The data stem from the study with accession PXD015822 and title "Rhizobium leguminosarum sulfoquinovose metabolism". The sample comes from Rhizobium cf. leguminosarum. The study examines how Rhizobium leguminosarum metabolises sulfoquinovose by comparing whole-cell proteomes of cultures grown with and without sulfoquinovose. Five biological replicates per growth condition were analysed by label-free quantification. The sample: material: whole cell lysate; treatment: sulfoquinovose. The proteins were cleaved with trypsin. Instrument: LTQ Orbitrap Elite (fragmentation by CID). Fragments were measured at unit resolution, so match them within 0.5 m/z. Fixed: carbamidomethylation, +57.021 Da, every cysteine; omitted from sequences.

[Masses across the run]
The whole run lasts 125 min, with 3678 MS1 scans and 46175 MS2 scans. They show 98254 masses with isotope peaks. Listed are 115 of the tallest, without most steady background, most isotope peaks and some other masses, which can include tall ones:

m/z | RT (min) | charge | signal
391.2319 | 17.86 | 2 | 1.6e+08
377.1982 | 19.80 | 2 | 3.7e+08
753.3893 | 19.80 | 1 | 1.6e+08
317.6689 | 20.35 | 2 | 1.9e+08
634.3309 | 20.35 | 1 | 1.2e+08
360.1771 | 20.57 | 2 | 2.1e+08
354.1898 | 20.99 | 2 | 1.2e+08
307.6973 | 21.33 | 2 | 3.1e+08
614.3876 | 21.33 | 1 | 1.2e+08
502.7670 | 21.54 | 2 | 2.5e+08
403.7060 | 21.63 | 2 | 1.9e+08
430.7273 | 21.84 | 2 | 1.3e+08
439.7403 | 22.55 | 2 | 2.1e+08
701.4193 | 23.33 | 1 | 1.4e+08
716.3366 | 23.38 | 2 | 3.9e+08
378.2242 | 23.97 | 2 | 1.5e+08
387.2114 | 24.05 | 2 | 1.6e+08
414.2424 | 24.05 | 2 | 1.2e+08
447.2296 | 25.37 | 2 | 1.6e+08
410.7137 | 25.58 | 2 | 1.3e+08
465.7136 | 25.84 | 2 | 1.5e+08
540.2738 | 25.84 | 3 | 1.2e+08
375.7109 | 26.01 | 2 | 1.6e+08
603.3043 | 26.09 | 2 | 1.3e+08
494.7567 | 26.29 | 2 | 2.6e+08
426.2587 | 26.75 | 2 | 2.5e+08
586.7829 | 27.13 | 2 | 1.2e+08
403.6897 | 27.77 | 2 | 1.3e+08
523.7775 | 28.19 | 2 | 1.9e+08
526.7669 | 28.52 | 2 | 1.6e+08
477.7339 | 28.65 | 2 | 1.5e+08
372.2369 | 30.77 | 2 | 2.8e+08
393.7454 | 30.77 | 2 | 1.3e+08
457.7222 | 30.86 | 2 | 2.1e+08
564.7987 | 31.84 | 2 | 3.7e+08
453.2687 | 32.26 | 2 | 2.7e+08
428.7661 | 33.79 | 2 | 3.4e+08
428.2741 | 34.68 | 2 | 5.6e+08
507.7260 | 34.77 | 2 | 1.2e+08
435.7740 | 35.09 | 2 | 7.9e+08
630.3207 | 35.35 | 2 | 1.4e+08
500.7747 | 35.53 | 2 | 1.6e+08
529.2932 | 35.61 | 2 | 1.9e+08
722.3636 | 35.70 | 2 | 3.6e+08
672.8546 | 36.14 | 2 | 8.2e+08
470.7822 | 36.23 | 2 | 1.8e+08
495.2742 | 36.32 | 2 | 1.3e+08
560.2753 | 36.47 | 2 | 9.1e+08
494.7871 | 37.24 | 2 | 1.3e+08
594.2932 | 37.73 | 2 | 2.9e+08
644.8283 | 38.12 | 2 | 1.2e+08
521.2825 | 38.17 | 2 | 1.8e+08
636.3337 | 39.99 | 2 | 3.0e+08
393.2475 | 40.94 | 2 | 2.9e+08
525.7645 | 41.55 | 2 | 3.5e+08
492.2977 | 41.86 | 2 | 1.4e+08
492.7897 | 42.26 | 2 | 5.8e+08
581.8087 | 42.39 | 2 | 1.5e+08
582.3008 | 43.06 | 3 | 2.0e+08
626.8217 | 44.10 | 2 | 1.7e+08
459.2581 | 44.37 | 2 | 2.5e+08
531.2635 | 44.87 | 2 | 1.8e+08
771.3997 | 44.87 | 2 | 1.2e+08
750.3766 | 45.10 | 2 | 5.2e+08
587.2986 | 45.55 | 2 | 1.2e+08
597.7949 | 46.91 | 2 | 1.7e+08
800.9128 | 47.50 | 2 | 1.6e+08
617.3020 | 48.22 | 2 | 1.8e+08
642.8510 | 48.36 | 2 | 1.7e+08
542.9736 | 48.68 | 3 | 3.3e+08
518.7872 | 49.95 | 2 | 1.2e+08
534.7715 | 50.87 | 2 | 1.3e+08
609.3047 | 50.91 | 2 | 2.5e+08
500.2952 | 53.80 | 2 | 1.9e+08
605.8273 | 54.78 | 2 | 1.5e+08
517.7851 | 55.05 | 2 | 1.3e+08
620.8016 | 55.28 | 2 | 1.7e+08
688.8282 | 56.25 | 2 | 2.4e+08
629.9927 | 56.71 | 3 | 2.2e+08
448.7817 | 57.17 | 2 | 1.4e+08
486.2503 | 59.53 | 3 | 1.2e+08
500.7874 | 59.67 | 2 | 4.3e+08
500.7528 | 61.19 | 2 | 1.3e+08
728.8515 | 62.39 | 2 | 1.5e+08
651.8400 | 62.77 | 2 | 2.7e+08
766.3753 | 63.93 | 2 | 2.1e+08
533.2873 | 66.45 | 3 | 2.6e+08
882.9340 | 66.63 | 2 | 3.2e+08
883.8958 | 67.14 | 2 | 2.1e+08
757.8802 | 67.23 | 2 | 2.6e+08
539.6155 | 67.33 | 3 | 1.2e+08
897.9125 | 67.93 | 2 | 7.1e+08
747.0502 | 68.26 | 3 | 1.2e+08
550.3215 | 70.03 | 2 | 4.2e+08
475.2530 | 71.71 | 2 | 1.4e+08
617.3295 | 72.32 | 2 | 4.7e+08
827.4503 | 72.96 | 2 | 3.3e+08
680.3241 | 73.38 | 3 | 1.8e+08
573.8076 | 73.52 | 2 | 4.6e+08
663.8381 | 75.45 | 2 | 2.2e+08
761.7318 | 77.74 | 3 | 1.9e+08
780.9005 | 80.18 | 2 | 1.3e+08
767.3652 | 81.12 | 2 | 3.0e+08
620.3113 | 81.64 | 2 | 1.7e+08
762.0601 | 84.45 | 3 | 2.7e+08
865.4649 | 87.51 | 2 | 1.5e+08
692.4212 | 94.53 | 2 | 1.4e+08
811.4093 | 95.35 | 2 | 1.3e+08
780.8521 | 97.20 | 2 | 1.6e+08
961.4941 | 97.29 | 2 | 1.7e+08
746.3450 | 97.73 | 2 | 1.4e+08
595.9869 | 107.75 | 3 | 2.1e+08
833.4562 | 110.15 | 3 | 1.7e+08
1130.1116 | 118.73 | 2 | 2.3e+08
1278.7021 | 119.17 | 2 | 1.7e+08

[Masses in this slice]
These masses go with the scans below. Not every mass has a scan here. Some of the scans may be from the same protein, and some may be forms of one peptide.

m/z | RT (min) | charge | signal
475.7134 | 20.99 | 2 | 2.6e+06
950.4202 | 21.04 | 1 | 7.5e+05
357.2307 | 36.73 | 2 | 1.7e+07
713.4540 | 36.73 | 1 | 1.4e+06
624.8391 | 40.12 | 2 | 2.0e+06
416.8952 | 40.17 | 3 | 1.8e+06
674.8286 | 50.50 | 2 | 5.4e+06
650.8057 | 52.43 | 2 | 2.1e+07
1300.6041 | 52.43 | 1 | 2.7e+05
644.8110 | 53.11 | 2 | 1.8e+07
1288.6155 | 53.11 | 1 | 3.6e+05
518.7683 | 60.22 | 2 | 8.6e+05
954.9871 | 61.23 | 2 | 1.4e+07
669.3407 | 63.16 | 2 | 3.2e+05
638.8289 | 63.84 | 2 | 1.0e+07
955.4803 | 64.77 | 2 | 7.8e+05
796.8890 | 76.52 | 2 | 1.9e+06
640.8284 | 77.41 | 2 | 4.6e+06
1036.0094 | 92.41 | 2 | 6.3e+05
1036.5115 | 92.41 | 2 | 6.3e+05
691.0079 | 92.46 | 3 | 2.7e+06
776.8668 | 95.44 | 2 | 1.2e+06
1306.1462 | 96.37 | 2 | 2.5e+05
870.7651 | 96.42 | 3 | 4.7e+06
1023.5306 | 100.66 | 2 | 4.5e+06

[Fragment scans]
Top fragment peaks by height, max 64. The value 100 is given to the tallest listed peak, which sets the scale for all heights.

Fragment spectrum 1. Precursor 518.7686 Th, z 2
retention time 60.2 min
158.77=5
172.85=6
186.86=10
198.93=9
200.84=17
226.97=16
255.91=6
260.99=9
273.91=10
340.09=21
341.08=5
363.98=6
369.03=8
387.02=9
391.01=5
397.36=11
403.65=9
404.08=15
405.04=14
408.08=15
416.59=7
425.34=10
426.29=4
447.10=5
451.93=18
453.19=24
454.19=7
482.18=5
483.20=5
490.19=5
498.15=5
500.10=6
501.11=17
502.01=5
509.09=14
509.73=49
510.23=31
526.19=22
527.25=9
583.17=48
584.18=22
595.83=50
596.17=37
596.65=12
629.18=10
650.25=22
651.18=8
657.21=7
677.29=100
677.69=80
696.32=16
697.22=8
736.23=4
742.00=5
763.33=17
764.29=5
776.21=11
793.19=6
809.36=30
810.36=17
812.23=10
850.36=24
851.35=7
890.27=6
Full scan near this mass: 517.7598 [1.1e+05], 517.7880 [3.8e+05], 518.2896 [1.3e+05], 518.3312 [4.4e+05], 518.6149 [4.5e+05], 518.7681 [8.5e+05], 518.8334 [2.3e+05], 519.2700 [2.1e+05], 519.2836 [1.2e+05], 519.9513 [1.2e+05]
Candidate sequences: {"DASLELFNK": 0.98}
Annotation:
y2 +NK	260.99
y3 +F	408.08
y5 +EL	650.25
y6 +L	763.33
y7 +S	850.36
b2 +DA	186.86
b3 +S	273.91
b4 +L	387.02
b6 +EL	629.18
b7 +F	776.21
b8 +N	890.27
y3-NH3	391.01
b3-H2O	255.91
b4-H2O	369.03
b5-H2O	498.15
precursor-H2O(2+)	509.73
y5+i	651.18
y6+i	764.29
y7+i	851.35

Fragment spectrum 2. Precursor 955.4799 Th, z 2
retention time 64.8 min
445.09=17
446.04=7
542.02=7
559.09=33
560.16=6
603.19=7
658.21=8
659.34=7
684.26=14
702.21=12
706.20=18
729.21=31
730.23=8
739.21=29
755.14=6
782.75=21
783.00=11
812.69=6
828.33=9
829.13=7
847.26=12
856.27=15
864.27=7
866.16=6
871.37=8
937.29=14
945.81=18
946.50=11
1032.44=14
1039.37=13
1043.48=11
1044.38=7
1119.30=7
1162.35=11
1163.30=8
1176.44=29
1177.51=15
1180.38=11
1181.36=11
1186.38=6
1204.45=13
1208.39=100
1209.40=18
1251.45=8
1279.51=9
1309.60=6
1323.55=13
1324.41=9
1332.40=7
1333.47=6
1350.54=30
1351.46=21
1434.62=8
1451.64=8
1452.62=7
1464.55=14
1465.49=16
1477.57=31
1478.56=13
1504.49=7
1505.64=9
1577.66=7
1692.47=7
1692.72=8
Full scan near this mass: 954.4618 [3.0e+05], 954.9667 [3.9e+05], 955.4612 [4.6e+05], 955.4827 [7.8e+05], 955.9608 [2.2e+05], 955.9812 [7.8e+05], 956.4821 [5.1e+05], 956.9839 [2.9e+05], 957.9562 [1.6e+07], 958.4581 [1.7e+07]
Candidate sequences: {"VVFSPTAPTEYNASLN(deam)AK": 0.50, "VVFSPTAPTEYN(deam)ASLNAK": 0.35}
Annotation, assuming the first:
y11	1208.39
y12 +A	1279.51
y14 +PT	1477.57
y14(2+)	739.21
y15(2+) +S	782.75
y16(2+) +F	856.27
b7	702.21
b14	1464.55
b15 +L	1577.66
b16 +N(deam)	1692.72
y8-NH3	864.27
b7-H2O	684.26
a6	603.19
precursor-H2O(2+)	946.50
y11+i	1209.40
b14+i	1465.49
y14+i	1478.56

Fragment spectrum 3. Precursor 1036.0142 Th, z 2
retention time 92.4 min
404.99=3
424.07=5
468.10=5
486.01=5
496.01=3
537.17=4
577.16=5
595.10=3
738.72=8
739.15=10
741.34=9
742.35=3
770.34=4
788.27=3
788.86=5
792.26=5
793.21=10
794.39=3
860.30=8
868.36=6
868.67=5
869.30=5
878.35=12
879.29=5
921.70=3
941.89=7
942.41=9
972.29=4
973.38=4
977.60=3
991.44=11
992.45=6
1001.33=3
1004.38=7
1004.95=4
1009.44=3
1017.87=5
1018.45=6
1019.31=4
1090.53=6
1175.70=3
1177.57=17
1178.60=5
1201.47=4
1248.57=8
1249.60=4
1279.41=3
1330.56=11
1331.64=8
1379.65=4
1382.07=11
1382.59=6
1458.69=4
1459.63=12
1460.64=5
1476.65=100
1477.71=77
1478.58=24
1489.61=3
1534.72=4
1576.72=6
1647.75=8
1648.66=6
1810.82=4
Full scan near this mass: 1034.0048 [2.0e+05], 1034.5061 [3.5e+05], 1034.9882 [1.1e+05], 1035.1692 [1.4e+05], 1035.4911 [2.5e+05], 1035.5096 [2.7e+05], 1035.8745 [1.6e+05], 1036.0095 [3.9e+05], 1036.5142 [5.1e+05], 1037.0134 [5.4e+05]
Candidate sequences: {"STFCVPMASVIHGFIYNK": 0.99}
Annotation:
y3 +YNK	424.07
y4 +I	537.17
y6 +GF	741.34
y7 +H	878.35
y8 +I	991.44
y9 +V	1090.53
y10 +S	1177.57
y11 +A	1248.57
y12 +M	1379.65
y13 +P	1476.65
y13(2+)	739.15
y14(2+) +V	788.27
y15(2+) +C	868.36
y16(2+) +F	942.41
b4	496.01
b5 +V	595.10
b12	1330.56
b14 +GF	1534.72
b15 +I	1647.75
b16 +Y	1810.82
y7-H2O	860.30
y8-H2O	973.38
y13-H2O	1458.69
y13-NH3	1459.63
b5-H2O	577.16
a4	468.10
y6+i	742.35
y7+i	879.29
y10+i	1178.60
y11+i	1249.60
b12+i	1331.64
y13-NH3+i	1460.64
y13+i	1477.71
b15+i	1648.66

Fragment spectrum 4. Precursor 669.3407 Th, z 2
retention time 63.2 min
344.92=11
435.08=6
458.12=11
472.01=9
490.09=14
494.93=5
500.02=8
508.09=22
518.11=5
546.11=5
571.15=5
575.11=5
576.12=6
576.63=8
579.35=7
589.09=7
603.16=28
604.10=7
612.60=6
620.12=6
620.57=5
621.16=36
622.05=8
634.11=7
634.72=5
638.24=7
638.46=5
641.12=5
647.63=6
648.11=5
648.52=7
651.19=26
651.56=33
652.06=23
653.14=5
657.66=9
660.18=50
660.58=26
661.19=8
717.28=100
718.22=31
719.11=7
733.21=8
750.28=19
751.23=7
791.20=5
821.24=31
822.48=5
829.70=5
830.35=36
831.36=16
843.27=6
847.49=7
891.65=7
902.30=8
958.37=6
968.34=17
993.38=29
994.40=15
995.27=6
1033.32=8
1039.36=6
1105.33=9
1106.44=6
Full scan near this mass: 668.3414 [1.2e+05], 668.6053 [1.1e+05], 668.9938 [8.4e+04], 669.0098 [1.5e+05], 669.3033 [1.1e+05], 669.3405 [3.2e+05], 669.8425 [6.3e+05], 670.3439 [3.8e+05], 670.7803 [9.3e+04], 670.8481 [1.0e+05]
Candidate sequences: {"ADGTYIPLAMGTK": 0.99}
Annotation:
y7	717.28
y8 +I	830.35
y9 +Y	993.38
b4	344.92
b5 +Y	508.09
b6 +I	621.16
b8 +PL	831.36
b9 +A	902.30
b10 +M	1033.32
b5-H2O or y5-NH3	490.09
b6-H2O or y6-NH3	603.16
precursor-H2O(2+)	660.18
b6+i	622.05
y9+i	994.40

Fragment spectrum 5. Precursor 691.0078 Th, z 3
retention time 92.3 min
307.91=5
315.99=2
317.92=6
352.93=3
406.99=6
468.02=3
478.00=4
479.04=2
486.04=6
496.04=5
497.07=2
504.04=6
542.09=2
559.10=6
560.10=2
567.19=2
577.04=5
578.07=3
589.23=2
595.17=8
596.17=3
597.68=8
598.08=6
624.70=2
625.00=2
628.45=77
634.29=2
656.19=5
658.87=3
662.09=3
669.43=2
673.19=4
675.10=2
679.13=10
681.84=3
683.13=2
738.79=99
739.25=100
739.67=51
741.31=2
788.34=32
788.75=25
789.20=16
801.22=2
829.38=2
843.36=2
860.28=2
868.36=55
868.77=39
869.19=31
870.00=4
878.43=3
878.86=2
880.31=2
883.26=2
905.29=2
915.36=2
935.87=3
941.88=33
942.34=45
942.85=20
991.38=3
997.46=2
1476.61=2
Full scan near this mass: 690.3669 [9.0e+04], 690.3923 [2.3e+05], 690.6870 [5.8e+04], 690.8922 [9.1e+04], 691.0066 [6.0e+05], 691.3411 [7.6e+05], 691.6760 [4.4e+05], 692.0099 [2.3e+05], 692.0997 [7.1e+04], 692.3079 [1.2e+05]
Same neutral mass as scan 3, in a different charge state and at about the same time. Recurring here: scan 3's b4, b5, y6, y7, y13(2+), y14(2+), y15(2+) and y16(2+).
Candidate sequences: {"STFCVPMASVIHGFIYNK": 0.99}
Annotation:
y6	741.31
y7 +H	878.43
y11(2+)	625.00
y13(2+) +PM	739.25
y14(2+) +V	788.34
y15(2+) +C	868.36
y16(2+) +F	942.34
y16(3+)	628.45
b4	496.04
b5 +V	595.17
b5+i	596.17

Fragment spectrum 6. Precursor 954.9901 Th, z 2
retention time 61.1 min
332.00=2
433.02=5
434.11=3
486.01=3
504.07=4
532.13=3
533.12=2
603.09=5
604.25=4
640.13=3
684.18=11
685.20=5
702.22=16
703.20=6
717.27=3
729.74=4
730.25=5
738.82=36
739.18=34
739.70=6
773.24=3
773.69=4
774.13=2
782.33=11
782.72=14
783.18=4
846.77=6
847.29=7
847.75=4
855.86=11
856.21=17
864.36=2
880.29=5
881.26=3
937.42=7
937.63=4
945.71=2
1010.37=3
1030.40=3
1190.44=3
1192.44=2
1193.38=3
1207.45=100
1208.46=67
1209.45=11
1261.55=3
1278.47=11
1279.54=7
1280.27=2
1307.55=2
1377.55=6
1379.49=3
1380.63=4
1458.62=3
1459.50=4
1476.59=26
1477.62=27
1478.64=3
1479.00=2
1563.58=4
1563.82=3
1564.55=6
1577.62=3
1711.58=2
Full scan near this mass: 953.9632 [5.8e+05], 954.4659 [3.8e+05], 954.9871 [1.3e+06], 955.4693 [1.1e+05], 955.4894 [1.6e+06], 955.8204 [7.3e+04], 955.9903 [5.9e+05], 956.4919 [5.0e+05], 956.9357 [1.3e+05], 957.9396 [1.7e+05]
Candidate sequences: {"VVFSPTAPTEYNASLNAK": 0.99}
Annotation:
y3 +NAK	332.00
y5 +SL	532.13
y7 +NA	717.27
y8 +Y	880.29
y11 +PTE	1207.45
y12 +A	1278.47
y13 +T	1379.49
y14 +P	1476.59
y14(2+)	738.82
y15 +S	1563.58
y15(2+)	782.72
y16(2+) +F	856.21
b4	433.02
b7 +PTA	702.22
b11	1192.44
b13 +NA	1377.55
b15 +SL	1577.62
y11-NH3	1190.44
y12-NH3	1261.55
y14-H2O	1458.62
y14-NH3	1459.50
b7-H2O	684.18
b7+i	703.20
y8+i	881.26
y11+i	1208.46
y12+i	1279.54
y14+i	1477.62

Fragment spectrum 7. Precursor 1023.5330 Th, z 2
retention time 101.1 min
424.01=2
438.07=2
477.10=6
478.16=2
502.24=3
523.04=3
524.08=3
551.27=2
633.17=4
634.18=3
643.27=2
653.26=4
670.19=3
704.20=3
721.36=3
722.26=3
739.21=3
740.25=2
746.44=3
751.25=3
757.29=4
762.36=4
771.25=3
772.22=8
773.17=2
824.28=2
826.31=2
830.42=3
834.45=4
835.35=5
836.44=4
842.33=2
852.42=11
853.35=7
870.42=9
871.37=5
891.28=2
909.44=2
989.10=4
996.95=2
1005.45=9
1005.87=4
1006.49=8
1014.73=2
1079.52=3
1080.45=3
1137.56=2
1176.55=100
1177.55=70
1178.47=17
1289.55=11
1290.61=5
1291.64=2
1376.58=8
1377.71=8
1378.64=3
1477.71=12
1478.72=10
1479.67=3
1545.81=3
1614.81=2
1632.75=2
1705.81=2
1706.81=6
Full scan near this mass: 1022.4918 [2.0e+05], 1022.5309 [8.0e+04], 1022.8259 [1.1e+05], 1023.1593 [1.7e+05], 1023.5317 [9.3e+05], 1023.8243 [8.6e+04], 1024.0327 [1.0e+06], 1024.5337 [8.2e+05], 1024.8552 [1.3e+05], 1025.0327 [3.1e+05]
Candidate sequences: {"QLVDITSLPGMENFSPVAK": 0.99}
Annotation:
y7	762.36
y8 +E	891.28
y10 +GM	1079.52
y11 +P	1176.55
y12 +L	1289.55
y13 +S	1376.58
y14 +T	1477.71
y16 +DI	1705.81
b6	670.19
b7 +S	757.29
b8 +L	870.42
b14	1545.81
b15 +S	1632.75
y9-NH3	1005.45
b5-H2O	551.27
b6-NH3	653.26
b8-H2O	852.42
b11-H2O	1137.56
b15-H2O	1614.81
b8+i	871.37
y11+i	1177.55
y12+i	1290.61
y13+i	1377.71
y14+i	1478.72

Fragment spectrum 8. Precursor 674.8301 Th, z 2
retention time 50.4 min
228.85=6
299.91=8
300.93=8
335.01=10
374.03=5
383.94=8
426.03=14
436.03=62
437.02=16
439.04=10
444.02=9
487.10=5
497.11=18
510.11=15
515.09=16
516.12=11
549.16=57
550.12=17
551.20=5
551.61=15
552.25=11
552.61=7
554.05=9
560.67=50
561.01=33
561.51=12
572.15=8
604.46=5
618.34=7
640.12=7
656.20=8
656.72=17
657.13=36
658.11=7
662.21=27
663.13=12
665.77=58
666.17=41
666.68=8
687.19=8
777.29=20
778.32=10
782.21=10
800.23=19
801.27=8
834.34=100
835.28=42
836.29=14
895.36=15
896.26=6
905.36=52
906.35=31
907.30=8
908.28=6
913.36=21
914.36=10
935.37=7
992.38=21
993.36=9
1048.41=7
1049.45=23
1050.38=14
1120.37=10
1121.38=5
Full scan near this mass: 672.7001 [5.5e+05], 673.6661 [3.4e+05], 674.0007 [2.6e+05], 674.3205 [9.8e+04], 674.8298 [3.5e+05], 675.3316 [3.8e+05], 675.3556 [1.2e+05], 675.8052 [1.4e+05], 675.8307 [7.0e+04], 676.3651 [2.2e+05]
Candidate sequences: {"LDAGSAGDIITCR": 0.99}
Annotation:
y2 +CR	335.01
y3 +T	436.03
y4 +I	549.16
y5 +I	662.21
y6 +D	777.29
y7 +G	834.34
y8 +A	905.36
y9 +S	992.38
y10 +G	1049.45
y11 +A	1120.37
y11(2+)	560.67
y12(2+) +D	618.34
b5	444.02
b6 +A	515.09
b7 +G	572.15
b8 +D	687.19
b9 +I	800.23
b10 +I	913.36
b5-H2O	426.03
b6-H2O	497.11
b9-H2O	782.21
b10-H2O	895.36
a6	487.10
precursor-H2O(2+)	665.77
y3+i	437.02
y4+i	550.12
y5+i	663.13
y6+i	778.32
b9+i	801.27
y7+i	835.28
b10-H2O+i	896.26
y8+i	906.35
b10+i	914.36
y9+i	993.36
y10+i	1050.38
y11+i	1121.38

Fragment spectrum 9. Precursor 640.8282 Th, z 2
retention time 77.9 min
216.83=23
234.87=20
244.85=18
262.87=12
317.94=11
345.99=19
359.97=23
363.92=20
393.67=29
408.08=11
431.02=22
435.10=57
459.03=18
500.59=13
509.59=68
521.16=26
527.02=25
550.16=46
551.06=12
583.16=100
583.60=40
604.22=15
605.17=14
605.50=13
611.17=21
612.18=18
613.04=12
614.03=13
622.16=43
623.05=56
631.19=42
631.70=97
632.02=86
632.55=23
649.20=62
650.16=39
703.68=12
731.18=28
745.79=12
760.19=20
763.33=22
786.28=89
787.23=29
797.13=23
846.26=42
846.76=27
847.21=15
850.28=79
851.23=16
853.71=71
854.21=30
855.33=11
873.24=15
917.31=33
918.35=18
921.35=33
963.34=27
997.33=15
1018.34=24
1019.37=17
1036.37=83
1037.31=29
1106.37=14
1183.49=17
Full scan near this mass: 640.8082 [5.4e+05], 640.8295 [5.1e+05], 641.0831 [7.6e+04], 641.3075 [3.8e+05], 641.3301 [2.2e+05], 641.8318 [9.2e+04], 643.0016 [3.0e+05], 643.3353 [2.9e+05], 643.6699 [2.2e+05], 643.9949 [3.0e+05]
Against scan 1, this peptide measures about 244.12 Da heavier. The peaks in common include scan 1's y3, y6 and y7. Shifted by that mass: that scan's b2 to 431.02 (b4 here), b4 to 631.19 (b6 here), b6 to 873.24 (b8 here).
Candidate sequences: {"PFDASLELFNK": 0.99}
Annotation:
y3 +FNK	408.08
y4 +L	521.16
y6 +LE	763.33
y7 +S	850.28
y8 +A	921.35
y9 +D	1036.37
y10 +F	1183.49
b2 +PF	244.85
b3 +D	359.97
b4 +A	431.02
b6 +SL	631.19
b7 +E	760.19
b8 +L	873.24
y9-H2O	1018.34
a10	1106.37
precursor-H2O(2+)	631.70
y7+i	851.23
y9+i	1037.31

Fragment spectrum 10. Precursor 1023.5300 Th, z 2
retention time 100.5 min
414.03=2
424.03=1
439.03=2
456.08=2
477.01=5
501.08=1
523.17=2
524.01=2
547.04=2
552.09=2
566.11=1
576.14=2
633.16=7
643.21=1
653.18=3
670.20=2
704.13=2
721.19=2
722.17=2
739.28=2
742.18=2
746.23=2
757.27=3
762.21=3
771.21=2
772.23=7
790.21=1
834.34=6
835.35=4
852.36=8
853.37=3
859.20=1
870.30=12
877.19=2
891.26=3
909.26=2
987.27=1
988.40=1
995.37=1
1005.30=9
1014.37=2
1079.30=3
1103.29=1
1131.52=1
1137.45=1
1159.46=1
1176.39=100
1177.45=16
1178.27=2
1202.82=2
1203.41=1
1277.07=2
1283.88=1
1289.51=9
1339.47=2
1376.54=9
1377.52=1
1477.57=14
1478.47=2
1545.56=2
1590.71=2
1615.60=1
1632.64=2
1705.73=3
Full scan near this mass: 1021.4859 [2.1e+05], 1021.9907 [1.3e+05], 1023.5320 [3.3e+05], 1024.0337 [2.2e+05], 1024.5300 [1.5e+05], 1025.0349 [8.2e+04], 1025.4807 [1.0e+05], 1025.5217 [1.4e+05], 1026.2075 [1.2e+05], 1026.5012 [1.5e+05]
The same precursor as scan 7. Recurring here: scan 7's y7, y8, y10, y11, y12, y13, y14 and y16.
Candidate sequences: {"QLVDITSLPGMENFSPVAK": 0.99}
Annotation:
y7	762.21
y8 +E	891.26
y10 +GM	1079.30
y11 +P	1176.39
y12 +L	1289.51
y13 +S	1376.54
y14 +T	1477.57
y15 +I	1590.71
y16 +D	1705.73
b7	757.27
b8 +L	870.30
b15	1632.64
y9-NH3	1005.30
b5-NH3	552.09
b6-NH3	653.18
b7-H2O	739.28
b8-H2O	852.36
precursor-H2O(2+)	1014.37
y11+i	1177.45
y13+i	1377.52
y14+i	1478.47

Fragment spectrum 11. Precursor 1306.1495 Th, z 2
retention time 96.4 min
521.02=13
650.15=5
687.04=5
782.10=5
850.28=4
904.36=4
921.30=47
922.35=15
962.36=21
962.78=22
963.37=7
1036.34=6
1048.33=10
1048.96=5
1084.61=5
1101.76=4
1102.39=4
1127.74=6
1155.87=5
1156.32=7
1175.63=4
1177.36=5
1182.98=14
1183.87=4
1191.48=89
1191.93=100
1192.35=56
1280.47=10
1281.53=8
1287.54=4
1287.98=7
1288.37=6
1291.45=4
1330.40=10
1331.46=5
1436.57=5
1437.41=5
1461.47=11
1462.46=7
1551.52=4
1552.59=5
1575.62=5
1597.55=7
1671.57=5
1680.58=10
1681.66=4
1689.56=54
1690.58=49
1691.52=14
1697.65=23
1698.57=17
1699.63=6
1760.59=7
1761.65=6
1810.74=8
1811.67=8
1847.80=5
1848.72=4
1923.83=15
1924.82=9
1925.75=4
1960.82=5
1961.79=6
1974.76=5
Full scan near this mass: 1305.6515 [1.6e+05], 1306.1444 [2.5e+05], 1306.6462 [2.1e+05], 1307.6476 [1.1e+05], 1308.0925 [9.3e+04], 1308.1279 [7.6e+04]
Candidate sequences: {"LDAGSAGDIITCRPFDASLELFNK isolated at M+1": 0.99}
Annotation:
y4	521.02
y5 +E	650.15
y7 +SL	850.28
y8 +A	921.30
y9 +D	1036.34
y11 +PF	1280.47
y12 +R	1436.57
y14 +TC	1697.65
y15 +I	1810.74
y16 +I	1923.83
y16(2+)	962.78
y18(2+) +GD	1048.33
y21(2+) +GSA	1155.87
y22(2+) +A	1191.93
b8	687.04
b13	1330.40
b16 +PFD	1689.56
b17 +A	1760.59
b18 +S	1847.80
b19 +L	1960.82
y8-NH3	904.36
y14-NH3	1680.58
b9-H2O	782.10
b12-H2O	1156.32
b16-H2O	1671.57
y8+i	922.35
y11+i	1281.53
b13+i	1331.46
y12+i	1437.41
y14-NH3+i	1681.66
b16+i	1690.58
y14+i	1698.57
b17+i	1761.65
y15+i	1811.67
b18+i	1848.72
y16+i	1924.82
b19+i	1961.79

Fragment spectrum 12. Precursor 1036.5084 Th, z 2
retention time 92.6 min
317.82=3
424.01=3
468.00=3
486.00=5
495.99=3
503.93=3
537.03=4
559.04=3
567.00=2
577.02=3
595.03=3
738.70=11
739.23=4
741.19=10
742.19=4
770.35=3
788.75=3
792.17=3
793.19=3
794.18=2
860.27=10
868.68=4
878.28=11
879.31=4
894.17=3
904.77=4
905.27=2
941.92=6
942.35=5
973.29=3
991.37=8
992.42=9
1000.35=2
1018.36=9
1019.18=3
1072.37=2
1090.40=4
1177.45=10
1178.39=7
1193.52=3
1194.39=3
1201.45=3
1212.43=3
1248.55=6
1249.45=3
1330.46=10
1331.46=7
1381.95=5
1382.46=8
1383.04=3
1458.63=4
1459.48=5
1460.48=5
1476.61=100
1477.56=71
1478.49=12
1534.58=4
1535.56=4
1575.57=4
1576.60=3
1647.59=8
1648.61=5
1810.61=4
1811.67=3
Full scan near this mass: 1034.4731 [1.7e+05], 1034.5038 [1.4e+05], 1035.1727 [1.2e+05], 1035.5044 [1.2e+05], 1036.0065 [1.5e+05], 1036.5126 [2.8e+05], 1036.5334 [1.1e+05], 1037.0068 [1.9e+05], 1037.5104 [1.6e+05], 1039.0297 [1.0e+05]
Candidate sequences: {"STFCVPMASVIHGFIYNK isolated at M+1": 0.99}
Annotation:
y3 +YNK	424.01
y4 +I	537.03
y6 +GF	741.19
y7 +H	878.28
y8 +I	991.37
y9 +V	1090.40
y10 +S	1177.45
y11 +A	1248.55
y13 +PM	1476.61
y13(2+)	738.70
y16(2+) +FCV	941.92
y17(2+) +T	992.42
b4	495.99
b5 +V	595.03
b8 +PMA	894.17
b11 +SVI	1193.52
b12 +H	1330.46
b14 +GF	1534.58
b15 +I	1647.59
b16 +Y	1810.61
y7-H2O	860.27
y8-H2O	973.29
y13-H2O	1458.63
b5-H2O	577.02
a4	468.00
y6+i	742.19
y7+i	879.31
y10+i	1178.39
y11+i	1249.45
b12+i	1331.46
y13+i	1477.56
b14+i	1535.56
b15+i	1648.61
b16+i	1811.67

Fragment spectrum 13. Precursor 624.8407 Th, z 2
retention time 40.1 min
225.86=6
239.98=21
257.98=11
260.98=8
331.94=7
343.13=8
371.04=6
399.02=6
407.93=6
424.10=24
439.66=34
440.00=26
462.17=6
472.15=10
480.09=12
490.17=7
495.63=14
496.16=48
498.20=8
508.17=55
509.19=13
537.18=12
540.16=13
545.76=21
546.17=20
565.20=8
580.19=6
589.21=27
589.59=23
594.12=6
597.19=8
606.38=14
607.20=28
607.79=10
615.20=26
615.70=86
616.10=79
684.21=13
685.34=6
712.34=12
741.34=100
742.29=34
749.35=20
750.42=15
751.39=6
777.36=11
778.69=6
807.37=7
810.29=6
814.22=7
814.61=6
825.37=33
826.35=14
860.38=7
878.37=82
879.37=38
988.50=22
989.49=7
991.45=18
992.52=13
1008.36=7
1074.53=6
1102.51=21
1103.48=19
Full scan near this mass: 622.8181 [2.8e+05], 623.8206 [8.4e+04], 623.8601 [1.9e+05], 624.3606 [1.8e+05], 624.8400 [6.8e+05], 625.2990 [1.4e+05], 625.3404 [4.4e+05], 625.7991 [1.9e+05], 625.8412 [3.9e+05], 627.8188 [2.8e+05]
Compared with scan 3, this peptide measures about 822.35 Da lighter. The peaks in common include that scan's y3, y4, y6, y7 and y8. Shifted by that mass: that scan's b12 to 508.17 (b5 here), b14 to 712.34 (b7 here), b15 to 825.37 (b8 here), b16 to 988.50 (b9 here).
Candidate sequences: {"ASVIHGFIYNK": 0.99}
Annotation:
y2 +NK	260.98
y3 +Y	424.10
y4 +I	537.18
y5 +F	684.21
y6 +G	741.34
y7 +H	878.37
y7(2+)	439.66
y8 +I	991.45
y8(2+)	496.16
y9(2+) +V	545.76
y10(2+) +S	589.21
b3 +ASV	257.98
b5 +IH	508.17
b6 +G	565.20
b7 +F	712.34
b8 +I	825.37
b9 +Y	988.50
b10 +N	1102.51
y7-H2O	860.38
b3-H2O	239.98
b5-H2O	490.17
b8-H2O	807.37
a4	343.13
a10	1074.53
precursor-H2O(2+)	615.70
b5+i	509.19
y5+i	685.34
y6+i	742.29
b8+i	826.35
y7+i	879.37
b9+i	989.49
y8+i	992.52

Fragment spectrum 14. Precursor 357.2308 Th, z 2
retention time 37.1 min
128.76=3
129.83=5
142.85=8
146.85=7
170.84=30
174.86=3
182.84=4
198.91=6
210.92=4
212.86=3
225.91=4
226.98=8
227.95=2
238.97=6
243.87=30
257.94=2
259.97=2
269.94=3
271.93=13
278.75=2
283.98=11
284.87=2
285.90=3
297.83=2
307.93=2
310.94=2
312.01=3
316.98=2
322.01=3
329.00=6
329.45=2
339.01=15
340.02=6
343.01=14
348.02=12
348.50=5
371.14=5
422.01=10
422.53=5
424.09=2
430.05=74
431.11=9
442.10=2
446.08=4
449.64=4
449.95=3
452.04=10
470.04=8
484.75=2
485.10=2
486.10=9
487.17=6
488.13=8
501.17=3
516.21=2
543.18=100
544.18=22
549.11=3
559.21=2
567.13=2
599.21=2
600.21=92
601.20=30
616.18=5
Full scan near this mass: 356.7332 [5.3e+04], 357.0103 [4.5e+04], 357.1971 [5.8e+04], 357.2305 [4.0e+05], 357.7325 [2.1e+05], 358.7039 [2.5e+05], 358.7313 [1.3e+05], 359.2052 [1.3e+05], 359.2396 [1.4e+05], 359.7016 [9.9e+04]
Candidate sequences: {"LGISVPK": 0.98}
Annotation:
y1 +K	146.85
y2 +P	243.87
y3 +V	343.01
y4 +S	430.05
y5 +I	543.18
y5(2+)	271.93
y6 +G	600.21
b2 +LG	170.84
b3 +I	283.98
b5 +SV	470.04
b6 +P	567.13
y2-H2O	225.91
y2-NH3	226.98
b5-H2O	452.04
b6-H2O	549.11
a2	142.85
precursor-H2O(2+)	348.02
y4+i	431.11
y5+i	544.18
y6+i	601.20

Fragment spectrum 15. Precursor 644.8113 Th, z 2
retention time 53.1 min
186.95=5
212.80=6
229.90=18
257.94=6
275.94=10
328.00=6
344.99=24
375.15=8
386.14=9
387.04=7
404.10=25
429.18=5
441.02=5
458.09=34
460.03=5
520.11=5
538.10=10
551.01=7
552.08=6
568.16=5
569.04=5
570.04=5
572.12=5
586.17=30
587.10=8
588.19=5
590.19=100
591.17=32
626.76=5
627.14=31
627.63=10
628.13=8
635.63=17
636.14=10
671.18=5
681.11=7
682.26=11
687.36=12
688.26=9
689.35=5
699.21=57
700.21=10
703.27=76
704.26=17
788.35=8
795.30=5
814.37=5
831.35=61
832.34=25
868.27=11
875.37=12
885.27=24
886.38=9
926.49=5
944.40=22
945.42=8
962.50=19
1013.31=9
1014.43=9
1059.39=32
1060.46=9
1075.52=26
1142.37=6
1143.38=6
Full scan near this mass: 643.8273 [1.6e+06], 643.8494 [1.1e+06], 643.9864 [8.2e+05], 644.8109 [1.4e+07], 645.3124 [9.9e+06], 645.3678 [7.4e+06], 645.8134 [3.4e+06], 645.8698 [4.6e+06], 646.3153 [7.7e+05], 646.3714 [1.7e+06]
Candidate sequences: {"NDDLQIWQEK": 0.99}
Annotation:
y2 +EK	275.94
y3 +Q	404.10
y4 +W	590.19
y5 +I	703.27
y6 +Q	831.35
y7 +L	944.40
y8 +D	1059.39
b2 +ND	229.90
b3 +D	344.99
b4 +L	458.09
b5 +Q	586.17
b6 +I	699.21
b7 +W	885.27
b8 +Q	1013.31
b9 +E	1142.37
y3-H2O	386.14
y4-H2O	572.12
y6-NH3	814.37
y7-H2O	926.49
b2-NH3	212.80
b3-NH3	328.00
b4-NH3	441.02
b5-H2O	568.16
b5-NH3	569.04
b6-H2O	681.11
b6-NH3	682.26
b7-NH3	868.27
a6	671.18
precursor-H2O(2+)	635.63
b5+i	587.10
y4+i	591.17
b6+i	700.21
y5+i	704.26
y6+i	832.34
b7+i	886.38
y7+i	945.42
y8+i	1060.46

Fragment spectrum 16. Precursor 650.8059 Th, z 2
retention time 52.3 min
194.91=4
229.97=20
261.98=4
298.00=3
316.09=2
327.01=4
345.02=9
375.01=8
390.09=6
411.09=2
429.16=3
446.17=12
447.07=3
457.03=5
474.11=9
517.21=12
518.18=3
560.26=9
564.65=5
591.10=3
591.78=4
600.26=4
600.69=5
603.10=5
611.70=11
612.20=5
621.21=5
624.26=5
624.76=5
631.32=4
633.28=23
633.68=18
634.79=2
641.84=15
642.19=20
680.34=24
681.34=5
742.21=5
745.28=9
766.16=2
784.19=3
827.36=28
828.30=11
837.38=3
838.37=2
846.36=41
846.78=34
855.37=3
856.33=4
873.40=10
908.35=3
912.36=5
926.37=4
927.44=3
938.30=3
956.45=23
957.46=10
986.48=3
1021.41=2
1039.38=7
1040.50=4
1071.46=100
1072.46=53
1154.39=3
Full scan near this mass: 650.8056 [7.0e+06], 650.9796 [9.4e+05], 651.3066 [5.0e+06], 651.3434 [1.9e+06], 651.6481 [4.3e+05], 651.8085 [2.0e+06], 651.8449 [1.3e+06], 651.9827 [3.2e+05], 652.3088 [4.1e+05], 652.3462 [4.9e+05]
Candidate sequences: {"TQDEFYAALDK": 0.99}
Annotation:
y2 +DK	261.98
y3 +L	375.01
y4 +A	446.17
y5 +A	517.21
y6 +Y	680.34
y7 +F	827.36
y8 +E	956.45
y9 +D	1071.46
y10(2+) +Q	600.26
b2 +TQ	229.97
b3 +D	345.02
b4 +E	474.11
b5 +F	621.21
b6 +Y	784.19
b7 +A	855.37
b8 +A	926.37
b9 +L	1039.38
b10 +D	1154.39
y4-NH3	429.16
y8-H2O	938.30
b3-H2O	327.01
b4-NH3	457.03
b5-H2O	603.10
b6-H2O	766.16
b7-H2O	837.38
b8-H2O	908.35
b9-H2O	1021.41
precursor-H2O(2+)	641.84
y4+i	447.07
y5+i	518.18
y6+i	681.34
y7+i	828.30
b8+i	927.44
y8+i	957.46
b9+i	1040.50
y9+i	1072.46

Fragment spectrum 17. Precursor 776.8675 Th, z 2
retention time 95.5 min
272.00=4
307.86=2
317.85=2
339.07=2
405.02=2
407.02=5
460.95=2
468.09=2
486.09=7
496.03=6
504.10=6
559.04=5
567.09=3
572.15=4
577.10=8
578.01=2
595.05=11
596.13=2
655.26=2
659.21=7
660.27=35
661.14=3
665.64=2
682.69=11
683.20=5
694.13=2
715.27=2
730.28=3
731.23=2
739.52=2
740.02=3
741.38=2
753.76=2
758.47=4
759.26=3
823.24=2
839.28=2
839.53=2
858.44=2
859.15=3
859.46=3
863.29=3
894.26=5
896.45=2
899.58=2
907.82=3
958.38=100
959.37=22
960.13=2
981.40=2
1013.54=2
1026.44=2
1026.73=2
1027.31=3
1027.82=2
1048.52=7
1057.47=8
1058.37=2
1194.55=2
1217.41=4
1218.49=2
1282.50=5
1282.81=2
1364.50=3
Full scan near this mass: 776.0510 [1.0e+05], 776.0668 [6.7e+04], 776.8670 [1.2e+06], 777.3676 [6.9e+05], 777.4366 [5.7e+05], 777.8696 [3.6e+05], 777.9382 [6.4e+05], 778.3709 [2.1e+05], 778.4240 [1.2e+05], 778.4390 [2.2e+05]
Against scan 3, this peptide measures about 518.29 Da lighter. Recurring here: that scan's b4 and b5. Moved by the same mass: that scan's y9 to 572.15 (y5 here), y10 to 659.21 (y6 here), y11 to 730.28 (y7 here), y13 to 958.38 (y9 here).
Candidate sequences: {"STFCVPMASVIHGF": 0.99}
Annotation:
y5	572.15
y6 +S	659.21
y7 +A	730.28
y9 +PM	958.38
y10 +V	1057.47
y11 +C	1217.41
y12 +F	1364.50
y12(2+)	682.69
b4	496.03
b5 +V	595.05
b7 +PM	823.24
b8 +A	894.26
b9 +S	981.40
b5-H2O	577.10
a4	468.09
a5	567.09
b5-H2O+i	578.01
b5+i	596.13
y9+i	959.37
y10+i	1058.37
y11+i	1218.49

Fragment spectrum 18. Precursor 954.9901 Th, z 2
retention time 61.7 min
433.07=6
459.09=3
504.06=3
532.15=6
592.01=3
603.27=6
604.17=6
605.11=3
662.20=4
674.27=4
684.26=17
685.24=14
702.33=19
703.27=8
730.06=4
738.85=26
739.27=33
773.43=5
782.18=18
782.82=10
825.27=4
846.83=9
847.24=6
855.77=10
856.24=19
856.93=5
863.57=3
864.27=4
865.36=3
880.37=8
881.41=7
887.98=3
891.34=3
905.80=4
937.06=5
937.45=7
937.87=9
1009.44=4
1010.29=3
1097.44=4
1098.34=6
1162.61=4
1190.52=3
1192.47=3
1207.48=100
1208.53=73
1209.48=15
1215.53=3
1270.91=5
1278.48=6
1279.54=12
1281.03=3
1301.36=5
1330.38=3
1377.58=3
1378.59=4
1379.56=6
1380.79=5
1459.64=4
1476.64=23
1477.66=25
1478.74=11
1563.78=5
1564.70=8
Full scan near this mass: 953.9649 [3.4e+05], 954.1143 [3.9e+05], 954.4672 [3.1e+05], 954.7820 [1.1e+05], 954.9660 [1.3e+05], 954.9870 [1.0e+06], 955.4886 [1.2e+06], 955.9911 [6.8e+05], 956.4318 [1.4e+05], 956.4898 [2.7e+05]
Same precursor as scan 6. Shared peaks include scan 6's y5, y8, y11, y13, y14, y14(2+), y15 and y16(2+).
Candidate sequences: {"VVFSPTAPTEYNASLNAK": 0.99}
Annotation:
y5	532.15
y8 +YNA	880.37
y9 +E	1009.44
y11 +PT	1207.48
y13 +TA	1379.56
y14 +P	1476.64
y14(2+)	739.27
y15 +S	1563.78
y15(2+)	782.18
y16(2+) +F	856.24
b4	433.07
b7 +PTA	702.33
b11	1192.47
b13 +NA	1377.58
y11-NH3	1190.52
y14-NH3	1459.64
y16-H2O(2+)	846.83
b7-H2O	684.26
a7	674.27
b7+i	703.27
y11+i	1208.53
y14+i	1477.66

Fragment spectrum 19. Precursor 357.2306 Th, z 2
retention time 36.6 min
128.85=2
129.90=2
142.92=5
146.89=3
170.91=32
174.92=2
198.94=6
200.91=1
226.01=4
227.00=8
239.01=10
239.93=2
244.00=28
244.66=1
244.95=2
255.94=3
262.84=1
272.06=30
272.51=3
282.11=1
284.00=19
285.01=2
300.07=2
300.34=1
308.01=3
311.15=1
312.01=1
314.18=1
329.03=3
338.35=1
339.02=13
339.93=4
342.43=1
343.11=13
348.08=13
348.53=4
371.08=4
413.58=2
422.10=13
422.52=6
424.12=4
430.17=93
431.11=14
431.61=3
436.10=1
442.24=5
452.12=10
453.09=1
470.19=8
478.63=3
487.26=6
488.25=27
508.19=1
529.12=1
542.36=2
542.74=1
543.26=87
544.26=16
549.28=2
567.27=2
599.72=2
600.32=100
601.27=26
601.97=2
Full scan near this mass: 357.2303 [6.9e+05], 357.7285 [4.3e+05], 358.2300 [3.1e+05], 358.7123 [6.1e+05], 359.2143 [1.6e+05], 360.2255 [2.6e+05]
The same precursor as scan 14. The peaks in common include scan 14's b5, y1, y2, y3, y4, y5, y5(2+) and y6.
Candidate sequences: {"LGISVPK": 0.98}
Annotation:
y1 +K	146.89
y2 +P	244.00
y3 +V	343.11
y4 +S	430.17
y5 +I	543.26
y5(2+)	272.06
y6 +G	600.32
b2 +LG	170.91
b3 +I	284.00
b4 +S	371.08
b5 +V	470.19
y1-NH3	129.90
y2-H2O	226.01
y2-NH3	227.00
b5-H2O	452.12
b6-H2O	549.28
a2	142.92
a5	442.24
precursor-H2O(2+)	348.08
y4+i	431.11
b5-H2O+i	453.09
y5+i	544.26
y6+i	601.27

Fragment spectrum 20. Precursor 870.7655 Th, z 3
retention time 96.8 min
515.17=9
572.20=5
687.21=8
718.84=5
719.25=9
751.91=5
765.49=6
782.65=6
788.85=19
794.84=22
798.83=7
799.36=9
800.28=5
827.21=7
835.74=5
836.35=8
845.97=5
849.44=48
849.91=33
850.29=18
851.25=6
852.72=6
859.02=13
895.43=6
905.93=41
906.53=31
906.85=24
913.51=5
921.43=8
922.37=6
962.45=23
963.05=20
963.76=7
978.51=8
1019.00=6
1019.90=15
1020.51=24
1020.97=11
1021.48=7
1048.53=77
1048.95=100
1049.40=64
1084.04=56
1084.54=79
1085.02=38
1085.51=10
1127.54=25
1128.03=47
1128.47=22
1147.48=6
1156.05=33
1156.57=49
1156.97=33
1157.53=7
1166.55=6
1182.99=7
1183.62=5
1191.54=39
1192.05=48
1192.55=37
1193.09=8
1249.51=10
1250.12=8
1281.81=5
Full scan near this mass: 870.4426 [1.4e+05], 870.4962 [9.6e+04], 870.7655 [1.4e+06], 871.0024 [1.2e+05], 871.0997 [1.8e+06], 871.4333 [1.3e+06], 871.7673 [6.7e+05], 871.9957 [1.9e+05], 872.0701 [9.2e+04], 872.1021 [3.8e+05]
Relative to scan 8, this peptide measures about 1261.63 Da heavier. Recurring here: scan 8's b6, b7, b8 and b10. Moved by the same mass, divided by the ion's charge: that scan's y12(2+) to 1249.51 (y23(2+) here).
Candidate sequences: {"LDAGSAGDIITCRPFDASLELFNK": 0.99}
Annotation:
y8	921.43
y10 +FD	1183.62
y12(2+) +RP	719.25
y13(2+) +C	799.36
y14(2+) +T	849.44
y15(2+) +I	905.93
y16(2+) +I	962.45
y17(2+) +D	1020.51
y18(2+) +G	1048.95
y19(2+) +A	1084.54
y20(2+) +S	1128.03
y21(2+) +G	1156.05
y22(2+) +A	1192.05
y22(3+)	794.84
y23(2+) +D	1249.51
b6	515.17
b7 +G	572.20
b8 +D	687.21
b10 +II	913.51
b10-H2O	895.43
y8+i	922.37

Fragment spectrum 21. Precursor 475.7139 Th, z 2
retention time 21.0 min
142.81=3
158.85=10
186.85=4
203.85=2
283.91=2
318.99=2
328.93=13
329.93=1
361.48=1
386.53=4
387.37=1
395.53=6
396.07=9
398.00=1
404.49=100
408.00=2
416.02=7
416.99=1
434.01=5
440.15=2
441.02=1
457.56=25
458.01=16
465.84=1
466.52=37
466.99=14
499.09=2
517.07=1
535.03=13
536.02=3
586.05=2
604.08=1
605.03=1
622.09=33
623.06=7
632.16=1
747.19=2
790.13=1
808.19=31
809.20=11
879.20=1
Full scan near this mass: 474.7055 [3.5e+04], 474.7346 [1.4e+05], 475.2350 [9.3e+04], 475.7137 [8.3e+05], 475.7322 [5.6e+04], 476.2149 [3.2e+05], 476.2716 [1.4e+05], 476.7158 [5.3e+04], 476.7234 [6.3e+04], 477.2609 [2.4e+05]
Candidate sequences: {"AAWSTDDGK": 0.99}
Annotation:
y2 +GK	203.85
y3 +D	318.99
y4 +D	434.01
y5 +T	535.03
y6 +S	622.09
y7 +W	808.19
y7(2+)	404.49
y8(2+) +A	440.15
b2 +AA	142.81
b3 +W	328.93
b6 +STD	632.16
b7 +D	747.19
y2-NH3	186.85
y7-H2O(2+)	395.53
b4-H2O	398.00
b5-H2O	499.09
precursor-H2O(2+)	466.52
Imm-W	158.85
y5+i	536.02
y6+i	623.06
y7+i	809.20

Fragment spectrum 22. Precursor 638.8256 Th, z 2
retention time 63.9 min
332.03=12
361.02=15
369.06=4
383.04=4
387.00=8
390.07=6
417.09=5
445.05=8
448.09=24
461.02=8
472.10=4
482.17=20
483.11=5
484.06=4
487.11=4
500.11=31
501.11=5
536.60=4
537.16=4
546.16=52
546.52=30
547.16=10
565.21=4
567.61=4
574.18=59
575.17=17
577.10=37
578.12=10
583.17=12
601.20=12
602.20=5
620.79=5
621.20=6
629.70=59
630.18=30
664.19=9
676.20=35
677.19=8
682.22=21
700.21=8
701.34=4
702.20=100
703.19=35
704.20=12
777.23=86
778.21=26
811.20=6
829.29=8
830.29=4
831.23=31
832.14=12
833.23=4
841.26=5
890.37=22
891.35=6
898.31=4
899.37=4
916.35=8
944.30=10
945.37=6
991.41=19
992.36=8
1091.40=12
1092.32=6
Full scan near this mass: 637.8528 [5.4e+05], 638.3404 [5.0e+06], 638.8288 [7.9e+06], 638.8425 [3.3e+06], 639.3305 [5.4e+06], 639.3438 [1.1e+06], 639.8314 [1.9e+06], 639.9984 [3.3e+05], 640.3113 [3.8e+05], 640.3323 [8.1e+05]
Candidate sequences: {"ADVTLTVESWR": 0.90}
Annotation:
y2 +WR	361.02
y3 +S	448.09
y4 +E	577.10
y5 +V	676.20
y6 +T	777.23
y7 +L	890.37
y8 +T	991.41
y9(2+) +V	546.16
b4	387.00
b5 +L	500.11
b6 +T	601.20
b7 +V	700.21
b8 +E	829.29
b9 +S	916.35
b4-H2O	369.06
b5-H2O	482.17
b6-H2O	583.17
b7-H2O	682.22
b8-H2O	811.20
b9-H2O	898.31
precursor-H2O(2+)	629.70
b5-H2O+i	483.11
b5+i	501.11
y4+i	578.12
b6+i	602.20
y5+i	677.19
b7+i	701.34
y6+i	778.21
b8+i	830.29
y7+i	891.35
y8+i	992.36

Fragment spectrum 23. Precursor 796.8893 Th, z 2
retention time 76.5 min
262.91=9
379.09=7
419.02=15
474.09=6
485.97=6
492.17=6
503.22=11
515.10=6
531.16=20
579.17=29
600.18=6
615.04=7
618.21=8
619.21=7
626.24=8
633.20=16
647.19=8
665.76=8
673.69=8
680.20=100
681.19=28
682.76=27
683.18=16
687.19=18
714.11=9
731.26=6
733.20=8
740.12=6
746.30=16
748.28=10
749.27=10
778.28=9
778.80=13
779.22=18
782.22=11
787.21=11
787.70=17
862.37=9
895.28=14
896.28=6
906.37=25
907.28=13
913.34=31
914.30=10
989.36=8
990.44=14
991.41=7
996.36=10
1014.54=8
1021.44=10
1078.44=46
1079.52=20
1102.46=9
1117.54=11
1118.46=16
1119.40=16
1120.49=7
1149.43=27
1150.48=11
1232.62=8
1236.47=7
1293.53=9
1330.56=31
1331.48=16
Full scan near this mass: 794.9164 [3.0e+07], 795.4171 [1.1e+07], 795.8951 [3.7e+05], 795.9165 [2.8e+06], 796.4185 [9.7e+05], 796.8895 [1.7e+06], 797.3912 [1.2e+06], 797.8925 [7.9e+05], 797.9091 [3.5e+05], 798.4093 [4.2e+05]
Relative to scan 8, the neutral mass is about 244.12 Da heavier. Recurring here: scan 8's b6, b8 and b10. Shifted by that mass: that scan's y2 to 579.17 (y4 here), y3 to 680.20 (y5 here), y5 to 906.37 (y7 here), y6 to 1021.44 (y8 here), y7 to 1078.44 (y9 here).
Candidate sequences: {"LDAGSAGDIITCRPF": 0.99}
Annotation:
y2 +PF	262.91
y3 +R	419.02
y4 +C	579.17
y5 +T	680.20
y7 +II	906.37
y8 +D	1021.44
y9 +G	1078.44
y10 +A	1149.43
y11 +S	1236.47
y12 +G	1293.53
y12(2+)	647.19
y13(2+) +A	682.76
y14(2+) +D	740.12
b6	515.10
b8 +GD	687.19
b10 +II	913.34
b11 +T	1014.54
b13 +CR	1330.56
b13(2+)	665.76
y13-H2O(2+)	673.69
y14-H2O(2+)	731.26
b9-H2O	782.22
b10-H2O	895.28
b11-H2O	996.36
precursor-H2O(2+)	787.70
y5+i	681.19
b10-H2O+i	896.28
y7+i	907.28
b10+i	914.30
y9+i	1079.52
y10+i	1150.48
b13+i	1331.48

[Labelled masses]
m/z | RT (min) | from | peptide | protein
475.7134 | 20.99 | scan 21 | AAWSTDDGK | Probable sugar-binding periplasmic protein (A0A7Y2R5T3)
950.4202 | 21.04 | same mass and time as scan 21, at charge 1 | AAWSTDDGK | Probable sugar-binding periplasmic protein (A0A7Y2R5T3)
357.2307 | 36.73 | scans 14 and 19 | LGISVPK | Probable sugar-binding periplasmic protein (A0A7Y2R5T3)
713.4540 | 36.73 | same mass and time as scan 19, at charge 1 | LGISVPK | Probable sugar-binding periplasmic protein (A0A7Y2R5T3)
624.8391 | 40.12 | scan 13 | ASVIHGFIYNK | Probable sugar-binding periplasmic protein (A0A7Y2R5T3)
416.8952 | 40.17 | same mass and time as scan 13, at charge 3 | ASVIHGFIYNK | Probable sugar-binding periplasmic protein (A0A7Y2R5T3)
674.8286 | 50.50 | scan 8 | LDAGSAGDIITCR | Probable sugar-binding periplasmic protein (A0A7Y2R5T3)
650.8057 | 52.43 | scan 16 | TQDEFYAALDK | Probable sugar-binding periplasmic protein (A0A7Y2R5T3)
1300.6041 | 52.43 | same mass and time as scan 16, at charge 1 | TQDEFYAALDK | Probable sugar-binding periplasmic protein (A0A7Y2R5T3)
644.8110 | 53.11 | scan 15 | NDDLQIWQEK | Probable sugar-binding periplasmic protein (A0A7Y2R5T3)
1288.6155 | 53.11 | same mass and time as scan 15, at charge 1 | NDDLQIWQEK | Probable sugar-binding periplasmic protein (A0A7Y2R5T3)
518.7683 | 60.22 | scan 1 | DASLELFNK | Probable sugar-binding periplasmic protein (A0A7Y2R5T3)
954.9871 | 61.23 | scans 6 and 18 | VVFSPTAPTEYNASLNAK | Probable sugar-binding periplasmic protein (A0A7Y2R5T3)
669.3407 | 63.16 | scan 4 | ADGTYIPLAMGTK | Probable sugar-binding periplasmic protein (A0A7Y2R5T3)
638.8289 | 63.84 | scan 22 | ADVTLTVESWR | Probable sugar-binding periplasmic protein (A0A7Y2R5T3)
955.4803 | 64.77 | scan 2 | VVFSPTAPTEYNASLN(deam)AK (site uncertain) | Probable sugar-binding periplasmic protein (A0A7Y2R5T3)
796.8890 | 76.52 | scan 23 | LDAGSAGDIITCRPF | Probable sugar-binding periplasmic protein (A0A7Y2R5T3)
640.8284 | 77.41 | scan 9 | PFDASLELFNK | Probable sugar-binding periplasmic protein (A0A7Y2R5T3)
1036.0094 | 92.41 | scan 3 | STFCVPMASVIHGFIYNK | Probable sugar-binding periplasmic protein (A0A7Y2R5T3)
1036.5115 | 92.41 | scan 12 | STFCVPMASVIHGFIYNK isolated at M+1 | Probable sugar-binding periplasmic protein (A0A7Y2R5T3)
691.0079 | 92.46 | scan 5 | STFCVPMASVIHGFIYNK | Probable sugar-binding periplasmic protein (A0A7Y2R5T3)
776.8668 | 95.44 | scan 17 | STFCVPMASVIHGF | Probable sugar-binding periplasmic protein (A0A7Y2R5T3)
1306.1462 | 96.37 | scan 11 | LDAGSAGDIITCRPFDASLELFNK isolated at M+1 | Probable sugar-binding periplasmic protein (A0A7Y2R5T3)
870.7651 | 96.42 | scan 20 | LDAGSAGDIITCRPFDASLELFNK | Probable sugar-binding periplasmic protein (A0A7Y2R5T3)
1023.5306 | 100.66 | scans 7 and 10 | QLVDITSLPGMENFSPVAK | Probable sugar-binding periplasmic protein (A0A7Y2R5T3)

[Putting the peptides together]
- Scans 1, 2, 3, 4, 5, 6, 7, 8, 9, 10, 11, 12, 13, 14, 15, 16, 17, 18, 19, 20, 21, 22 and 23: 16 peptides of Probable sugar-binding periplasmic protein (HLI17_16300, A0A7Y2R5T3, Rhizobium laguerreae). These scans cover residues 25-45, 59-100, 102-147, 153-170 and 173-185 of its 419 residues.